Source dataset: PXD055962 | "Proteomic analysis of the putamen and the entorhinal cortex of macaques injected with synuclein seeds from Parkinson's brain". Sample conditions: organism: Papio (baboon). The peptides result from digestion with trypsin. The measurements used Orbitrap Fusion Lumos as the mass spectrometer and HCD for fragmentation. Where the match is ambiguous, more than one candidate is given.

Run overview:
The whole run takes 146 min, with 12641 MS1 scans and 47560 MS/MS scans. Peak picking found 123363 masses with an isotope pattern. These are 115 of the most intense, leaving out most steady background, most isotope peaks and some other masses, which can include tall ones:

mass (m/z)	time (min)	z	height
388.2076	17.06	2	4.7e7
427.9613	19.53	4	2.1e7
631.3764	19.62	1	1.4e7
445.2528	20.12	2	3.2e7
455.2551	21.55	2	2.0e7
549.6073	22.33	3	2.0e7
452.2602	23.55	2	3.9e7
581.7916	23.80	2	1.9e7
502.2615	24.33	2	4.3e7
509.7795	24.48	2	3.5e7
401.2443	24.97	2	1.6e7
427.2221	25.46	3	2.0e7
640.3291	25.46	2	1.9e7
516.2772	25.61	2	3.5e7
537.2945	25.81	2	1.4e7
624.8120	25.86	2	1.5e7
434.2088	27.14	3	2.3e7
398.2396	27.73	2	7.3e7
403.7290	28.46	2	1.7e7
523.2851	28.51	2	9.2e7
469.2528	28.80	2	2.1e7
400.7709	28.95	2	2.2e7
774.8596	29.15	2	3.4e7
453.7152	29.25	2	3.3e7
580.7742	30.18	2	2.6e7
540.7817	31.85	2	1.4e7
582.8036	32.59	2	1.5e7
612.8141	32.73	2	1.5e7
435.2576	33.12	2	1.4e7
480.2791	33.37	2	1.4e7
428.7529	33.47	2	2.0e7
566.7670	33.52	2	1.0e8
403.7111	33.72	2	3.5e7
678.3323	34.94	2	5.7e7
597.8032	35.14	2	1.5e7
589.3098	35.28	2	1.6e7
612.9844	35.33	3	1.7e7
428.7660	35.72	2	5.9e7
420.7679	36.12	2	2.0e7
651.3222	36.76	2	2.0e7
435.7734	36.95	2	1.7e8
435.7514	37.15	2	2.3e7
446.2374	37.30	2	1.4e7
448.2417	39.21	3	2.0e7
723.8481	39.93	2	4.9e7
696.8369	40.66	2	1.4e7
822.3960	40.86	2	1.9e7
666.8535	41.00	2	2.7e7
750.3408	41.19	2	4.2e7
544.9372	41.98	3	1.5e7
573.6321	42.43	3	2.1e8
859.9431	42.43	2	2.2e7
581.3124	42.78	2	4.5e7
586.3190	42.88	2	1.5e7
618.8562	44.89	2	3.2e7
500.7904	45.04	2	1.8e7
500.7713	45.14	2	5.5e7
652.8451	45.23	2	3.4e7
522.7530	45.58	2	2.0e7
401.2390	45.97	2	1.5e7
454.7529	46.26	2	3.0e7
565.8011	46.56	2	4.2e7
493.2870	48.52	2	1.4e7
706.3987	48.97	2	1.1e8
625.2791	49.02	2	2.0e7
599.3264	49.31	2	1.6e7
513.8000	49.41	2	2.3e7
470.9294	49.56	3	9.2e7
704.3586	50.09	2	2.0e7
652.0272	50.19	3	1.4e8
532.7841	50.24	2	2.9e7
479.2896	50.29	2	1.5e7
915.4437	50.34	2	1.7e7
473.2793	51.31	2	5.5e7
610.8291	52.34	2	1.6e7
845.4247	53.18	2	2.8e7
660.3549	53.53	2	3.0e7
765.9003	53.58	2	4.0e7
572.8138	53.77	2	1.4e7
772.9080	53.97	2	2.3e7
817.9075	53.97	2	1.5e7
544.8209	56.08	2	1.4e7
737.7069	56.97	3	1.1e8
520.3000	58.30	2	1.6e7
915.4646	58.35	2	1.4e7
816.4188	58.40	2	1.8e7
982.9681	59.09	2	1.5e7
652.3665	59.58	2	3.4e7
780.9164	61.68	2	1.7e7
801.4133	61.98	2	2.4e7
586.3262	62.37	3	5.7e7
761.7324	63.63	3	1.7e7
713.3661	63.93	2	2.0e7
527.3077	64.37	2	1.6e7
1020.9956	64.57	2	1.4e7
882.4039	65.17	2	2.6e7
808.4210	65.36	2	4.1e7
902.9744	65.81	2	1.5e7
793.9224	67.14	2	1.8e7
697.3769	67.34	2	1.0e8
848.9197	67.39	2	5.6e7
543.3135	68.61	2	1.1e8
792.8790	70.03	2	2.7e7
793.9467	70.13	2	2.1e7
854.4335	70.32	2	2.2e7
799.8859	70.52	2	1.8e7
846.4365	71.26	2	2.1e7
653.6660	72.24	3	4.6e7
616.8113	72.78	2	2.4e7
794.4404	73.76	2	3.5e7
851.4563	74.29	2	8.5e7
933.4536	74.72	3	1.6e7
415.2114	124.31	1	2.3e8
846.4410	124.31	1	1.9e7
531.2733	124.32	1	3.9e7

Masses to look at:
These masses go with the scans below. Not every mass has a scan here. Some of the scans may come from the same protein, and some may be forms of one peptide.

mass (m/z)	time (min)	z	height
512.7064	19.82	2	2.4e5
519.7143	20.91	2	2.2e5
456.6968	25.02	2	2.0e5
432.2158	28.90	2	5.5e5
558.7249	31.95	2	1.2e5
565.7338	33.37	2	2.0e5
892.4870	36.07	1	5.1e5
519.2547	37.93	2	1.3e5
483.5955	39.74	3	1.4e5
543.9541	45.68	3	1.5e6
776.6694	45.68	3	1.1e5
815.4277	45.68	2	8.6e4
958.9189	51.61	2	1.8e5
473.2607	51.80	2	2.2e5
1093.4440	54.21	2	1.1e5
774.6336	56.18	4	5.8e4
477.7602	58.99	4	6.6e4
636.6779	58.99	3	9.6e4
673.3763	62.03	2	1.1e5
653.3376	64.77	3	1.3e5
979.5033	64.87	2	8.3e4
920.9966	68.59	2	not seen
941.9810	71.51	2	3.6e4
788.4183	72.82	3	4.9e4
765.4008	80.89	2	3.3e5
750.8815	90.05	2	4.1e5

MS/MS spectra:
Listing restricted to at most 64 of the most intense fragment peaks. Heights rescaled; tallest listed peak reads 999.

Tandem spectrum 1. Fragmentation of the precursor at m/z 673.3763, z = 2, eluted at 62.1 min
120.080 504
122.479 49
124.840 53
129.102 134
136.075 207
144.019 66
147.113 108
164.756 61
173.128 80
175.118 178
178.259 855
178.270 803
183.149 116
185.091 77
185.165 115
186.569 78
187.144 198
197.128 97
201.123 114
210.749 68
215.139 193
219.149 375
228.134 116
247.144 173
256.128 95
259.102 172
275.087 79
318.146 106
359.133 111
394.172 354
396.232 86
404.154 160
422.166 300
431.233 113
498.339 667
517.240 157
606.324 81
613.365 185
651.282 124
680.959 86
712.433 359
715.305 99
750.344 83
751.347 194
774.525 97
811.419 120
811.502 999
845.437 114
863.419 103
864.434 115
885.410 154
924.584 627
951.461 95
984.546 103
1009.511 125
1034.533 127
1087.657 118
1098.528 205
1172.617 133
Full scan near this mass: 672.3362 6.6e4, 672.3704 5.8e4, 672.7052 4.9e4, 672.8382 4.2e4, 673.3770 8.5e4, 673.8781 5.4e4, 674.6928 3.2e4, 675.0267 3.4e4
Proposed sequence: SGGGYIVVDPILR (99%)
Assignments:
136.075 Imm-Y
175.118 y1
259.102 b4
394.172 a5
404.154 b5-H2O
422.166 b5
498.339 y4
517.240 b6-H2O
613.365 y5
712.433 y6
811.502 y7
924.584 y8
1087.657 y9

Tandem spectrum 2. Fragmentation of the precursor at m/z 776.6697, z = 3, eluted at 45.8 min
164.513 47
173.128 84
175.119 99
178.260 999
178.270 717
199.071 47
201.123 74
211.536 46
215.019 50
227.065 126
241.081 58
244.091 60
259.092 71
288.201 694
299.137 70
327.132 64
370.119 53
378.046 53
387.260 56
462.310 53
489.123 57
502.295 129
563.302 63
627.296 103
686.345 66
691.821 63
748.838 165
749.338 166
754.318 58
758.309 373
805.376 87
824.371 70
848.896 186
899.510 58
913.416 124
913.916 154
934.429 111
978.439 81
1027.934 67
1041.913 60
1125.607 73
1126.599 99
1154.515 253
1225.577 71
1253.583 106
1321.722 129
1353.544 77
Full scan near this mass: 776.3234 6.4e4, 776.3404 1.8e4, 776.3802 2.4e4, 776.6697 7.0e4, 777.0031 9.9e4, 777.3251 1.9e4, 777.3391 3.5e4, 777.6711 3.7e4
Proposed sequence: unknown

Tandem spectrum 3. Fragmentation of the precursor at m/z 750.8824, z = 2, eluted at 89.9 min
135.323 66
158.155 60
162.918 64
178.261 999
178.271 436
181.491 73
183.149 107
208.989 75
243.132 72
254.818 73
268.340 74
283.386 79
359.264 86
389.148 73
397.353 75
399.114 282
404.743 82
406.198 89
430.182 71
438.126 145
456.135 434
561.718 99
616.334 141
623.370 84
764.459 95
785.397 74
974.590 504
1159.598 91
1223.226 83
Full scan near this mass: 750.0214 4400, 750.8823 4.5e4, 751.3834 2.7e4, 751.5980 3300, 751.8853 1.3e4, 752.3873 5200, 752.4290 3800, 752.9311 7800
Proposed sequence: [Gln->pyro-Glu]-QDDGGAPILEYIVK (90%)
Assignments:
359.264 y3
399.114 b4
406.198 int LEY
438.126 b5-H2O
456.135 b5
616.334 int PILEY
764.459 y6
974.590 y8

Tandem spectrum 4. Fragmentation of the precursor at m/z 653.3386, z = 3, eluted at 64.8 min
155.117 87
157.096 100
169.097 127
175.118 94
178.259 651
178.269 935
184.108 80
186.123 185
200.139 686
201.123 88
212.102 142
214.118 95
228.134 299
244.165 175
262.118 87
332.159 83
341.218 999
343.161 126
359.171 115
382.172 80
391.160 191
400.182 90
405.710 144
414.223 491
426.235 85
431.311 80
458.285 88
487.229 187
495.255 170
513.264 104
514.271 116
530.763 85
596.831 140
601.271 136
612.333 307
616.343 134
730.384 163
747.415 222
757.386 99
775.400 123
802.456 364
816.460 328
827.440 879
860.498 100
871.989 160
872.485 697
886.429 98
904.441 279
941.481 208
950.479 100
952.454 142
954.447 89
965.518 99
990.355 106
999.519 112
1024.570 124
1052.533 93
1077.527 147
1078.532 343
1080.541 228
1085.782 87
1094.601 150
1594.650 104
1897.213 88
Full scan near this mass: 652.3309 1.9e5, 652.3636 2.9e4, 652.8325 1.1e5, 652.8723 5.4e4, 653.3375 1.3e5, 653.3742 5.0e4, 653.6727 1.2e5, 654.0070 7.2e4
Proposed sequence: SPAGSIVYELNPNFQPPK (99%)
Assignments:
157.096 a2
228.134 a3
244.165 y2
341.218 y3
359.171 int PNF
382.172 b5-H2O
400.182 b5
405.710 y7-NH3²⁺
414.223 y7²⁺
426.235 int PAGSI
487.229 int PNFQ
495.255 b6-H2O
513.264 b6
612.333 b7
616.343 y5
730.384 y6
757.386 b8-H2O
775.400 b8
827.440 y7
886.429 b9-H2O
904.441 b9
941.481 y8
999.519 b10-H2O

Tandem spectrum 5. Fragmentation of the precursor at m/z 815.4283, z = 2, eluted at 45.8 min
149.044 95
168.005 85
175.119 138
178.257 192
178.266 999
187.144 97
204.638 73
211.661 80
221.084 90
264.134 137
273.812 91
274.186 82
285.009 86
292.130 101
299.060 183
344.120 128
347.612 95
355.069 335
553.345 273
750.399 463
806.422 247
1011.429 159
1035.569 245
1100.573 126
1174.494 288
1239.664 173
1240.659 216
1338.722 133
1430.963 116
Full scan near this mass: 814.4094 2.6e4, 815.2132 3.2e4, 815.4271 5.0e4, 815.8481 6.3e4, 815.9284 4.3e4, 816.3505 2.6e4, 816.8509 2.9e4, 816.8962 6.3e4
Proposed sequence: QYVGFATLPNQVHR (90%)
Assignments:
175.119 y1
264.134 a2
292.130 b2
750.399 y6
806.422 p-H2O²⁺
1035.569 y9
1239.664 y11
1240.659 y11 M+1
1338.722 y12

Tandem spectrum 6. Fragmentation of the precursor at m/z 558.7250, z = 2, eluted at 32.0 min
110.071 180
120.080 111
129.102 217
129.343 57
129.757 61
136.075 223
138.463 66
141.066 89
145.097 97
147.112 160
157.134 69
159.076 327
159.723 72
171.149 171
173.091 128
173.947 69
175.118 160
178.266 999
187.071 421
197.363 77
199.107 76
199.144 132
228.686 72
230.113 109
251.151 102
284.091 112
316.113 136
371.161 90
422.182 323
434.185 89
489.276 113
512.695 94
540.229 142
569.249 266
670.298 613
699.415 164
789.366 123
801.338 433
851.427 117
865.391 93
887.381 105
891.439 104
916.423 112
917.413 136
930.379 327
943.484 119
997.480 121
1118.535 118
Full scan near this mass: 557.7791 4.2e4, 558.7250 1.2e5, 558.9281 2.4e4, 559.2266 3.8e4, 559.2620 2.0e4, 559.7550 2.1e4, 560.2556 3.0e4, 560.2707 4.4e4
Proposed sequence: GEEMTFSC[Carbamidomethyl]R (99%)
Assignments:
120.080 Imm-F
159.076 a2
175.118 y1
187.071 b2
316.113 b3
422.182 y3
569.249 y4
670.298 y5
801.338 y6
930.379 y7

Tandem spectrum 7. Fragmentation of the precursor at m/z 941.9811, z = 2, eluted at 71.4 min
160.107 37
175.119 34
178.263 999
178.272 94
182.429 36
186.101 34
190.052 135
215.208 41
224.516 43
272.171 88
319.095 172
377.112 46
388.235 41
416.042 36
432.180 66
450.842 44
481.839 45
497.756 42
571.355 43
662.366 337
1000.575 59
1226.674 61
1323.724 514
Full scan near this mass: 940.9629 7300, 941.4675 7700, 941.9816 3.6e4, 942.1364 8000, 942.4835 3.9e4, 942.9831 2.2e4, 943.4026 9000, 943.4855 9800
Proposed sequence: [Acetyl]-M[Oxidation]ELQPPEASTAVVSIPR (99%)
Assignments:
175.119 y1
190.052 b1
272.171 y2
319.095 b2
432.180 b3
571.355 y5
662.366 y13²⁺
1000.575 y10
1226.674 y12
1323.724 y13

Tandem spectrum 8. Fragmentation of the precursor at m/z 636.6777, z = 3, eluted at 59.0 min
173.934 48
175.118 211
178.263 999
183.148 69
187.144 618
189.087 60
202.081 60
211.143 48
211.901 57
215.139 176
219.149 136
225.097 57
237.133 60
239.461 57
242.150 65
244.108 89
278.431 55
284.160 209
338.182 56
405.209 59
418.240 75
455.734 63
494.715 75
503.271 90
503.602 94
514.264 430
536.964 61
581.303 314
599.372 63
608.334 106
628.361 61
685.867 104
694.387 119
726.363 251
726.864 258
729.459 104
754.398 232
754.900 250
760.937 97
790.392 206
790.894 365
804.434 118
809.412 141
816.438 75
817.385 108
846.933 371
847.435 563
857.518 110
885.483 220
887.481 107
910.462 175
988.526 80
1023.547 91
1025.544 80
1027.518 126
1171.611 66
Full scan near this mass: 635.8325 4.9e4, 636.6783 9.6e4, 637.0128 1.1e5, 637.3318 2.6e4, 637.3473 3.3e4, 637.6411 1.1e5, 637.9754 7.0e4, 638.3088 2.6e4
Proposed sequence: STLVHSLFLTDLYKDR (99%)
Assignments:
175.118 y1
189.087 b2
284.160 b3-H2O
338.182 int HSL
405.209 y6²⁺
418.240 y3
455.734 y7²⁺
503.271 y8-H2O²⁺
581.303 y4
685.867 y11²⁺
694.387 y5
754.398 y12²⁺
754.900 y12²⁺ M+1
809.412 y6
885.483 b8
910.462 y7
1023.547 y8

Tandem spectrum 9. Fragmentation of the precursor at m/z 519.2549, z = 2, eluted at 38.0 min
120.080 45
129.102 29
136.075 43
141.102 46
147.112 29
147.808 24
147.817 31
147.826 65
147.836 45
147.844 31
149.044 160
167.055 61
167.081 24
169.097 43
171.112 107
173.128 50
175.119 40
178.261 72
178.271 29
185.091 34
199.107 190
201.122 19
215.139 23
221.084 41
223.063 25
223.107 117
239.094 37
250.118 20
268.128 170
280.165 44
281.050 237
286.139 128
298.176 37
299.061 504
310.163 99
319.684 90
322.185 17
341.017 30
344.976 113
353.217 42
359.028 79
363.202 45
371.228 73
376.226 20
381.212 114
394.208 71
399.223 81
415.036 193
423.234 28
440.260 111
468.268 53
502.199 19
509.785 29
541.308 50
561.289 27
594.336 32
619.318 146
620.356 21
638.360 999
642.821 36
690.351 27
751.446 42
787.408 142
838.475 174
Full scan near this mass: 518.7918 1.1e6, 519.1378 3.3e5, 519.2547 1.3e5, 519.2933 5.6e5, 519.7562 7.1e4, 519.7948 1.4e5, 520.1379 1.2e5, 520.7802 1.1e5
Proposed sequence: SYPAPAEFR (90%)
Assignments:
120.080 Imm-F
136.075 Imm-Y
175.119 y1
223.107 a2
310.163 y5²⁺
322.185 y2
394.208 y7²⁺
619.318 y5
690.351 y6
787.408 y7
Further peaks fit a co-eluting peptide: TPSLPTPPAR (2+), giving b2 199.107, b3 286.139, b4 399.223, y4 440.260, y5 541.308, y6 638.360, y7 751.446, y8 838.475

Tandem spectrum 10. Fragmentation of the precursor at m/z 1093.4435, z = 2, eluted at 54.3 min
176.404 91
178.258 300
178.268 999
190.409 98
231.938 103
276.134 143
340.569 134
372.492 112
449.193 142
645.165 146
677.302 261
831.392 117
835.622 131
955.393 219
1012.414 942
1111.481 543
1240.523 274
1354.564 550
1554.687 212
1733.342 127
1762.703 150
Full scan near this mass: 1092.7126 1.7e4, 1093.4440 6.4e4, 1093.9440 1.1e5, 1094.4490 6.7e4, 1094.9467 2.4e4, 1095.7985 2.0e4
Proposed sequence: EDEEESLNEVGYDDIGGC[Carbamidomethyl]R (90%)
Assignments:
449.193 y4
677.302 y6
955.393 y8
1012.414 y9
1111.481 y10
1240.523 y11
1354.564 y12
1554.687 y14

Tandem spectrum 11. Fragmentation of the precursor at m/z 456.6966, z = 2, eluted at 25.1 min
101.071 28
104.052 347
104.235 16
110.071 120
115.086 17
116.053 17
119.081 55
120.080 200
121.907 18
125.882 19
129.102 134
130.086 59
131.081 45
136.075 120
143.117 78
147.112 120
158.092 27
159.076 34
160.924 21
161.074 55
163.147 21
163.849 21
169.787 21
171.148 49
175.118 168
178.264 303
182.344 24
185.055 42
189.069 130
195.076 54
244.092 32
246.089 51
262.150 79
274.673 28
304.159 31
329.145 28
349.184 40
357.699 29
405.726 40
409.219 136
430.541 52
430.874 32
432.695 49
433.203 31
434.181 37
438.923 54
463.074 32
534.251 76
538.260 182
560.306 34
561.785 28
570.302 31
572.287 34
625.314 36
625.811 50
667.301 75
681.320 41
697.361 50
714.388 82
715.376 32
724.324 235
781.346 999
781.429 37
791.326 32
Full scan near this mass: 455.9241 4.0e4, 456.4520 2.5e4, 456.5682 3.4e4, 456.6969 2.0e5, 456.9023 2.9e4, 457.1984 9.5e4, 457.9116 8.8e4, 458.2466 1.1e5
Proposed sequence: MGGEEFSR (99%)
Assignments:
104.052 Imm-M
120.080 Imm-F
158.092 y1-NH3
161.074 a2
175.118 y1
189.069 b2
244.092 int GGE
246.089 b3
262.150 y2
409.219 y3
538.260 y4
667.301 y5
724.324 y6
781.346 y7

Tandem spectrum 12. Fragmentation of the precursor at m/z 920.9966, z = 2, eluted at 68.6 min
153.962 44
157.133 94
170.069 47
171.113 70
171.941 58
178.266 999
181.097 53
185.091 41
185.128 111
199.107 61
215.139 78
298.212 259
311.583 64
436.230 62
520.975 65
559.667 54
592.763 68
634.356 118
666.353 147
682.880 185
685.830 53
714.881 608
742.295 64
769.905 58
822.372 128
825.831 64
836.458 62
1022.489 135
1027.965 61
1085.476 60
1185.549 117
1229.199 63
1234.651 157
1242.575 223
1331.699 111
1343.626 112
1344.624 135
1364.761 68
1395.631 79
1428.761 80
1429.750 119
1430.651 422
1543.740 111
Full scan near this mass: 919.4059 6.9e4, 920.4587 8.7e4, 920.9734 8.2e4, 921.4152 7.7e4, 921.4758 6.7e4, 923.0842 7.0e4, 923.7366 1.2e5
Proposed sequence: TLPTPPPEVYPTM[Oxidation]LLR (90%)
Assignments:
215.139 b2
634.356 y11-CH4SO²⁺
666.353 y11²⁺
682.880 y12-CH4SO²⁺
714.881 y12²⁺
1234.651 y10
1331.699 y11
1364.761 y12-CH4SO
1428.761 y12

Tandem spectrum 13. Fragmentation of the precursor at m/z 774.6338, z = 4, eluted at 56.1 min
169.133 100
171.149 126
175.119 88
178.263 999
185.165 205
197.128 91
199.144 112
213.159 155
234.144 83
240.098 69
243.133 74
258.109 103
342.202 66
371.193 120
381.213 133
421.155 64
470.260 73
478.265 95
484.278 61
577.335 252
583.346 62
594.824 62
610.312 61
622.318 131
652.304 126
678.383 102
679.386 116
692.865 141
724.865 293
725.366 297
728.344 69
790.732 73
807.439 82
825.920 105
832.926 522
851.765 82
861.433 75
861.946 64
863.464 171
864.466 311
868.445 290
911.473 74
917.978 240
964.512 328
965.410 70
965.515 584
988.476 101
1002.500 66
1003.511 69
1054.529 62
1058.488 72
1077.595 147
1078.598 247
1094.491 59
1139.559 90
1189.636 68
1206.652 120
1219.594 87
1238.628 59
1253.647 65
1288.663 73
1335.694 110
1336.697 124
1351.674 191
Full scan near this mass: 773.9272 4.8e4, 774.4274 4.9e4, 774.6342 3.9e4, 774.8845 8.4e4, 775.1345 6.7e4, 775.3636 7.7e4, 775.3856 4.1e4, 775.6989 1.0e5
Proposed sequence: VVETDPSPYC[Carbamidomethyl]IVAPDTVIHC[Propionamide]EGEPIKR (35%)
Assignments:
171.149 a2
175.119 y1
199.144 b2
421.155 int PYC[Carbamidomethyl]
728.344 b7
832.926 y14²⁺
868.445 y15²⁺
917.978 y16²⁺
965.515 y17-H2O²⁺
1002.500 y8
1003.511 y8 M+1
1054.529 y18²⁺
1139.559 y9
1219.594 y21-NH3²⁺

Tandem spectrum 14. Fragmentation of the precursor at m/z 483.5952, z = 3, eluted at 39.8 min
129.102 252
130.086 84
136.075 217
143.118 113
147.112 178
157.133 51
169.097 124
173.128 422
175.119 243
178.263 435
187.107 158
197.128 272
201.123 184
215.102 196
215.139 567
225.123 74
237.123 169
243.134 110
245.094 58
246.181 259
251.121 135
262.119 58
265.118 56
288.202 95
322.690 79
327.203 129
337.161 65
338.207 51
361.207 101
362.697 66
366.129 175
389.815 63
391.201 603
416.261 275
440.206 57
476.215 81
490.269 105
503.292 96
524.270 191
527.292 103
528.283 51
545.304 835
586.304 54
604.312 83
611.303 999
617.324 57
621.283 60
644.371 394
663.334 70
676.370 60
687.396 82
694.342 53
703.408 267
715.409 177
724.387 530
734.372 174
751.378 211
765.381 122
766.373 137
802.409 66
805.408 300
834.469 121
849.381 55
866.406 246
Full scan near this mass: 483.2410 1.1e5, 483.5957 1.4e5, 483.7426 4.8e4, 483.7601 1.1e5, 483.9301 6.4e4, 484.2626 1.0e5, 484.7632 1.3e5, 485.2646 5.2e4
Proposed sequence: LKEYEAAVEQLR (99%)
Assignments:
136.075 Imm-Y
175.119 y1
288.202 y2
322.690 y5²⁺
416.261 y3
527.292 y4-H2O
545.304 y4
644.371 y5
663.334 b5
715.409 y6
734.372 b6
805.408 b7
Further peaks fit a co-eluting peptide: VDFNVPM[Oxidation]K (2+), giving y1 147.112, b2 215.102, y3 391.201, b4 476.215, y4 490.269, y5 604.312, y6 751.378, y7 866.406

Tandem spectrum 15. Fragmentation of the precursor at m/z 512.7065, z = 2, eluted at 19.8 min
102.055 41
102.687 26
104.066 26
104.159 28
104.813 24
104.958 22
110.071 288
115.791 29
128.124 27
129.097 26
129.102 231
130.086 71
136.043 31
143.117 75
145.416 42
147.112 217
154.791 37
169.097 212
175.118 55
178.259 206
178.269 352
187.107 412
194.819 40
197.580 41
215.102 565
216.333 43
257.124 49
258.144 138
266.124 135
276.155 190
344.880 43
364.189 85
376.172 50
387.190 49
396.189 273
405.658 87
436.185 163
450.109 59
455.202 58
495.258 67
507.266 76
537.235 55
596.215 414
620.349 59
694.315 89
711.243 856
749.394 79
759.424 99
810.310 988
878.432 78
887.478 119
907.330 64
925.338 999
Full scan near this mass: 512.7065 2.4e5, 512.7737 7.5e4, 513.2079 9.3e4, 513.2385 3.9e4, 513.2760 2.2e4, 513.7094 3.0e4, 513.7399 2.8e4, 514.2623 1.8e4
Proposed sequence: VDVDC[Carbamidomethyl]C[Carbamidomethyl]EK (99%)
Assignments:
102.055 Imm-E
129.102 y1-H2O
130.086 y1-NH3
147.112 y1
187.107 a2
215.102 b2
258.144 y2-H2O
276.155 y2
405.658 y6²⁺
436.185 y3
450.109 int C[Carbamidomethyl]C[Carbamidomethyl]E
596.215 y4
711.243 y5
810.310 y6
907.330 y7-H2O
925.338 y7

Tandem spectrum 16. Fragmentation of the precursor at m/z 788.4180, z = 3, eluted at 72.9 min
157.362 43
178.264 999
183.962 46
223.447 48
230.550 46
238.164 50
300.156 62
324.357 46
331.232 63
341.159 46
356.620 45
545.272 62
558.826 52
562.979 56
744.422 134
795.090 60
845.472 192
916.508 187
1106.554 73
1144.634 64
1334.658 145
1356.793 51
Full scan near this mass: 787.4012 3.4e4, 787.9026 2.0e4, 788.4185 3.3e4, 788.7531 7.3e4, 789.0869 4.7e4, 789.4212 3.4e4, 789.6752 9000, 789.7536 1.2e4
Proposed sequence: IGQGASGTVYTALDIATGQEVAIK (90%)
Assignments:
300.156 int ALD
331.232 y3
744.422 y7
845.472 y8
916.508 y9
1106.554 b12
1144.634 y11
1334.658 b14

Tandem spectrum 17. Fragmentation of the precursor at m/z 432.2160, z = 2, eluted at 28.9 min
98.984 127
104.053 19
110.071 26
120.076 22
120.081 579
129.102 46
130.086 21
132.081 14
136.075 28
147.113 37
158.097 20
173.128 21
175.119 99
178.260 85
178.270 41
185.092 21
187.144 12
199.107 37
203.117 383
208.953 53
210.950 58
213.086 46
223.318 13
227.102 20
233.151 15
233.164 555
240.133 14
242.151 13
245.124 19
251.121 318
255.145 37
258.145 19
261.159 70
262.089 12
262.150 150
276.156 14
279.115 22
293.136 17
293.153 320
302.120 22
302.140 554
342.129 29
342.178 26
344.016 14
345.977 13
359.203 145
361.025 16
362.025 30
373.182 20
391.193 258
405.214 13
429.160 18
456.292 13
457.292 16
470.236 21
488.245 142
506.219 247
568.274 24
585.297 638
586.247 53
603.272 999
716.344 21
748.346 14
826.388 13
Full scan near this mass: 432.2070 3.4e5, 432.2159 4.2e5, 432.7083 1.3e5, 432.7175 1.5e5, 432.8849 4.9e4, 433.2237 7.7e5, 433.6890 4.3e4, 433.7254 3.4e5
Proposed sequence: FLPDESR (99%)
Assignments:
120.081 Imm-F
175.119 y1
185.092 int PD-CO
213.086 int PD
233.164 a2
245.124 y2-NH3
261.159 b2
262.150 y2
293.136 y5-H2O²⁺
302.140 y5²⁺
342.129 int PDE
373.182 y3-H2O
391.193 y3
429.160 int PDES
506.219 y4
586.247 y5-NH3
603.272 y5

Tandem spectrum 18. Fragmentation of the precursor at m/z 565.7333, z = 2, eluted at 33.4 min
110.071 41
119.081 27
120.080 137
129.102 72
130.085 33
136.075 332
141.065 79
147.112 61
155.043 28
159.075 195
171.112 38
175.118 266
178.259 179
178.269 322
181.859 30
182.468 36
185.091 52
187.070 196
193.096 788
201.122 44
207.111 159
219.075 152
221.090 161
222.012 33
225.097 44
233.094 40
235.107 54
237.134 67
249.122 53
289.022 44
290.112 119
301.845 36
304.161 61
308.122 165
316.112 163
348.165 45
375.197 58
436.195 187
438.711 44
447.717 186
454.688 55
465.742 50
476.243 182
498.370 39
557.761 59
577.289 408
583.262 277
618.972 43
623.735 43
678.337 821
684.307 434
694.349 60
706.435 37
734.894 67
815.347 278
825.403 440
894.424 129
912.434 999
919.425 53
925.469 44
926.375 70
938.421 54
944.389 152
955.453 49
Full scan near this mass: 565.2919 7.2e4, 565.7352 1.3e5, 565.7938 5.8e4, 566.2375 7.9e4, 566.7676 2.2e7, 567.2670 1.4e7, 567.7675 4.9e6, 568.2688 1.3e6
Relative to scan 6, the neutral mass is about 14.02 Da heavier. Shared peaks include that scan's b2, b3 and y1. Shifted by that mass: that scan's y3 to 436.195, y4 to 583.262, y5 to 684.307, y6 to 815.347, y7 to 944.389.
Proposed sequence: GEEMTFSC[Propionamide]R (75%)
Assignments:
120.080 Imm-F
159.075 a2
175.118 y1
187.070 b2
316.112 b3
436.195 y3
583.262 y4
684.307 y5
815.347 y6
926.375 y7-H2O
944.389 y7

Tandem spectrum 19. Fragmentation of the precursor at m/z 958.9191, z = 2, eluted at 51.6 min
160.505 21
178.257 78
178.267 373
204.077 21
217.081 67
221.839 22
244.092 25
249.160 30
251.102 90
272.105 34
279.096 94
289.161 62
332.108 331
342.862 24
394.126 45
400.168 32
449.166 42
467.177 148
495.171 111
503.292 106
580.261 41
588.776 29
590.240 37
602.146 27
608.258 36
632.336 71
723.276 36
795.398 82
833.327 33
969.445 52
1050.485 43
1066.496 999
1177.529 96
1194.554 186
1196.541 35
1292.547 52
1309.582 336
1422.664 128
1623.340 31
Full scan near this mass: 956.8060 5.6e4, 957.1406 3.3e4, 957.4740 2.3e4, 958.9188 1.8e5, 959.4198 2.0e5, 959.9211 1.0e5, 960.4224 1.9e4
Proposed sequence: TDDYLDQPC[Propionamide]YETINR (90%)
Assignments:
217.081 b2
244.092 int DQ
251.102 int DY-CO
272.105 int PC[Propionamide]
279.096 int DY
289.161 y2
332.108 b3
394.126 int DDY
467.177 a4
495.171 b4
503.292 y4
580.261 a5
588.776 y9-H2O²⁺
590.240 b5-H2O
608.258 b5
632.336 y5
723.276 b6
795.398 y6
833.327 b7-H2O
969.445 y7
1066.496 y8
1177.529 y9-NH3
1194.554 y9
1292.547 y10-NH3
1309.582 y10
1422.664 y11

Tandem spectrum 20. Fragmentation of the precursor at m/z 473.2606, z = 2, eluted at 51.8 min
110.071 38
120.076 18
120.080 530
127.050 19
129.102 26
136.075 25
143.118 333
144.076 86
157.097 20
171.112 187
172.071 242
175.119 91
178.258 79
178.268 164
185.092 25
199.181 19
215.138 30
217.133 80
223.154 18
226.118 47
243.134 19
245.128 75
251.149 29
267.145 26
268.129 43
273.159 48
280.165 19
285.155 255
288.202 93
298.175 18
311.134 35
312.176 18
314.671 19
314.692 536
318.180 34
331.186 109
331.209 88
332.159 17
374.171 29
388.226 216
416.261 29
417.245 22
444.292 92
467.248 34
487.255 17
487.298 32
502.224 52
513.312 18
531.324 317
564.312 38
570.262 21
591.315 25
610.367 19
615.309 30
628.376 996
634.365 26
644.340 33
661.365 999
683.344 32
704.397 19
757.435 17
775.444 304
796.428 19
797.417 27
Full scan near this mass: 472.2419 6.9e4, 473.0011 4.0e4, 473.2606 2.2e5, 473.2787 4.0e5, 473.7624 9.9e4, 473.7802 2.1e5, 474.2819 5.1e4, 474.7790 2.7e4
Proposed sequence: NGIPFELR (99%)
Assignments:
120.080 Imm-F
144.076 a2
172.071 b2
175.119 y1
267.145 b3-H2O
268.129 b3-NH3
285.155 b3
288.202 y2
331.186 y5²⁺
374.171 int PFE
417.245 y3
487.255 int IPFE
564.312 y4
644.340 y5-NH3
661.365 y5

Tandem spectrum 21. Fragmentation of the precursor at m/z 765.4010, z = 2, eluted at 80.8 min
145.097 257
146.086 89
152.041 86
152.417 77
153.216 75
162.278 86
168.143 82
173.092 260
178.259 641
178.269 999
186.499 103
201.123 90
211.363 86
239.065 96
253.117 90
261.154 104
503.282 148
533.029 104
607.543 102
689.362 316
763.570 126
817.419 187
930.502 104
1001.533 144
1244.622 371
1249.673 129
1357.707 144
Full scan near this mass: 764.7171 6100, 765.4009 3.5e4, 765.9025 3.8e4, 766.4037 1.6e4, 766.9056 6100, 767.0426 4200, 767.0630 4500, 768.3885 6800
Proposed sequence: TAIDQALQWLENK (99%)
Assignments:
145.097 a2
173.092 b2
261.154 y2
503.282 y4
689.362 y5
817.419 y6
930.502 y7
1001.533 y8
1244.622 y10
1357.707 y11

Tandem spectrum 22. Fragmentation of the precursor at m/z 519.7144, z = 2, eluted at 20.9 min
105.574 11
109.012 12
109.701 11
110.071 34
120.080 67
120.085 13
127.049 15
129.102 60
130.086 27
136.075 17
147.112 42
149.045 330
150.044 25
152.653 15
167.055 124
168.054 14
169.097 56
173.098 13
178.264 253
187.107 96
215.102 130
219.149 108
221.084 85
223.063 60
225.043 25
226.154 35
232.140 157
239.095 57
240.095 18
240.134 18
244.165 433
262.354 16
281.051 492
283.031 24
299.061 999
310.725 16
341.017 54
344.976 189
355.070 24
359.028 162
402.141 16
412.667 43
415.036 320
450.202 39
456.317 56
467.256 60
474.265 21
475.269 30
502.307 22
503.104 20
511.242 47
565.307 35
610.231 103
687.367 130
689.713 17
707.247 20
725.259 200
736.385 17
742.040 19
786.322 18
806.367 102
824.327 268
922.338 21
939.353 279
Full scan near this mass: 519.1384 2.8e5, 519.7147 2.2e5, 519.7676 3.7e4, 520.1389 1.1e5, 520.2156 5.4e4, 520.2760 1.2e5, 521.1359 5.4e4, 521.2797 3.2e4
Against scan 15, the neutral mass is about 14.02 Da heavier. The peaks in common include that scan's b2 and y1. Moved by the same mass, divided by the ion's charge: that scan's y3 to 450.202, y4 to 610.231, y5 to 725.259, y6 to 824.327, y6²⁺ to 412.667.
Proposed sequence: VDVDC[Carbamidomethyl]C[Carbamidomethyl]E[Methyl]K (90%)
Assignments:
129.102 y1-H2O
130.086 y1-NH3
147.112 y1
187.107 a2
215.102 b2
412.667 y6²⁺
450.202 y3
610.231 y4
707.247 y5-H2O
725.259 y5
824.327 y6
939.353 y7

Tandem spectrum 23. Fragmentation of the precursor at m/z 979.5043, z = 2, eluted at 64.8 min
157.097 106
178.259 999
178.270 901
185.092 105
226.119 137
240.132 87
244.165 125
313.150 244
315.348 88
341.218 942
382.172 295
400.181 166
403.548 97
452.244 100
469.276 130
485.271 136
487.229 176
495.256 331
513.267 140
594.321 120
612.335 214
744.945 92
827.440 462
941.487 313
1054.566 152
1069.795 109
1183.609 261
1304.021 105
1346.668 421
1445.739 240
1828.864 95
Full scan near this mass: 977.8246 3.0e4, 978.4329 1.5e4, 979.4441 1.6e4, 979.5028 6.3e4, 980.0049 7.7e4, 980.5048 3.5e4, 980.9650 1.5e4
The same neutral mass as scan 4, at another charge and at about the same time. The peaks in common include scan 4's b5, b6, b7, y2, y3, y7 and y8.
Proposed sequence: SPAGSIVYELNPNFQPPK (99%)
Assignments:
157.097 a2
185.092 b2
226.119 int QP
244.165 y2
313.150 b4
341.218 y3
382.172 b5-H2O
400.181 b5
469.276 y4
485.271 a6
487.229 int PNFQ
495.256 b6-H2O
513.267 b6
594.321 b7-H2O
612.335 b7
827.440 y7
941.487 y8
1054.566 y9
1183.609 y10
1346.668 y11
1445.739 y12

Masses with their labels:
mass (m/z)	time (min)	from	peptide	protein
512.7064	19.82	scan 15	VDVDC[Carbamidomethyl]C[Carbamidomethyl]EK	LY6H
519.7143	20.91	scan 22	VDVDC[Carbamidomethyl]C[Carbamidomethyl]E[Methyl]K	LY6H
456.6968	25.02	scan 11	MGGEEFSR	ATL1
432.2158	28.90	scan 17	FLPDESR	NDUFC2
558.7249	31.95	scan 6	GEEMTFSC[Carbamidomethyl]R	NCAM2
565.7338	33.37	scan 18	GEEMTFSC[Propionamide]R (uncertain)	NCAM2, if the peptide is right
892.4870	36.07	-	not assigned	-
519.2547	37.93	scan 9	SYPAPAEFR	MPST
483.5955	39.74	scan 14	LKEYEAAVEQLR	ATAD3A
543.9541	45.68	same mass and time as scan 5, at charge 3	QYVGFATLPNQVHR	Septin (A0A2I3ND30)
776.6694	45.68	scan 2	not assigned	-
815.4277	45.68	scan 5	QYVGFATLPNQVHR	Septin (A0A2I3ND30)
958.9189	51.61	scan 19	TDDYLDQPC[Propionamide]YETINR	GDI2
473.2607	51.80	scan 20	NGIPFELR	glutathione transferase (A0A2I3MAK1)
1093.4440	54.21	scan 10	EDEEESLNEVGYDDIGGC[Carbamidomethyl]R	VCP
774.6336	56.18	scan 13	VVETDPSPYC[Carbamidomethyl]IVAPDTVIHC[Propionamide]EGEPIKR (only a guess)	VCP, if the peptide is right
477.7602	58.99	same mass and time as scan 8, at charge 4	STLVHSLFLTDLYKDR	Septin (A0A2I3ND30)
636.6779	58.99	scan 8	STLVHSLFLTDLYKDR	Septin (A0A2I3ND30)
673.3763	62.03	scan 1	SGGGYIVVDPILR	AGL
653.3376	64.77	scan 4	SPAGSIVYELNPNFQPPK	NARS1
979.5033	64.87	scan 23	SPAGSIVYELNPNFQPPK	NARS1
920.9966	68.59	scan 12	TLPTPPPEVYPTM[Oxidation]LLR	glutathione transferase (A0A2I3MAK1)
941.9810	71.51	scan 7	[Acetyl]-M[Oxidation]ELQPPEASTAVVSIPR	SLC3A2
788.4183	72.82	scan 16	IGQGASGTVYTALDIATGQEVAIK	PAK3
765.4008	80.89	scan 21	TAIDQALQWLENK	glutathione transferase (A0A2I3MAK1)
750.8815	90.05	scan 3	[Gln->pyro-Glu]-QDDGGAPILEYIVK	NCAM2

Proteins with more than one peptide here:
- Scans 3 and 6: 2 peptides of Neural cell adhesion molecule 2 (NCAM2, A0A096NAB5, Papio anubis). These scans cover residues 225-233 and 616-629 of its 837 residues. Scan 18 may belong here too.
- Scans 5 and 8: 2 peptides of Septin (A0A2I3ND30, Papio anubis). These scans cover residues 32-45 and 67-82 of its 378 residues.
- Scans 12, 20 and 21: 3 peptides of glutathione transferase (A0A2I3MAK1, Papio anubis). These scans cover residues 24-31, 137-149 and 224-239 of its 244 residues.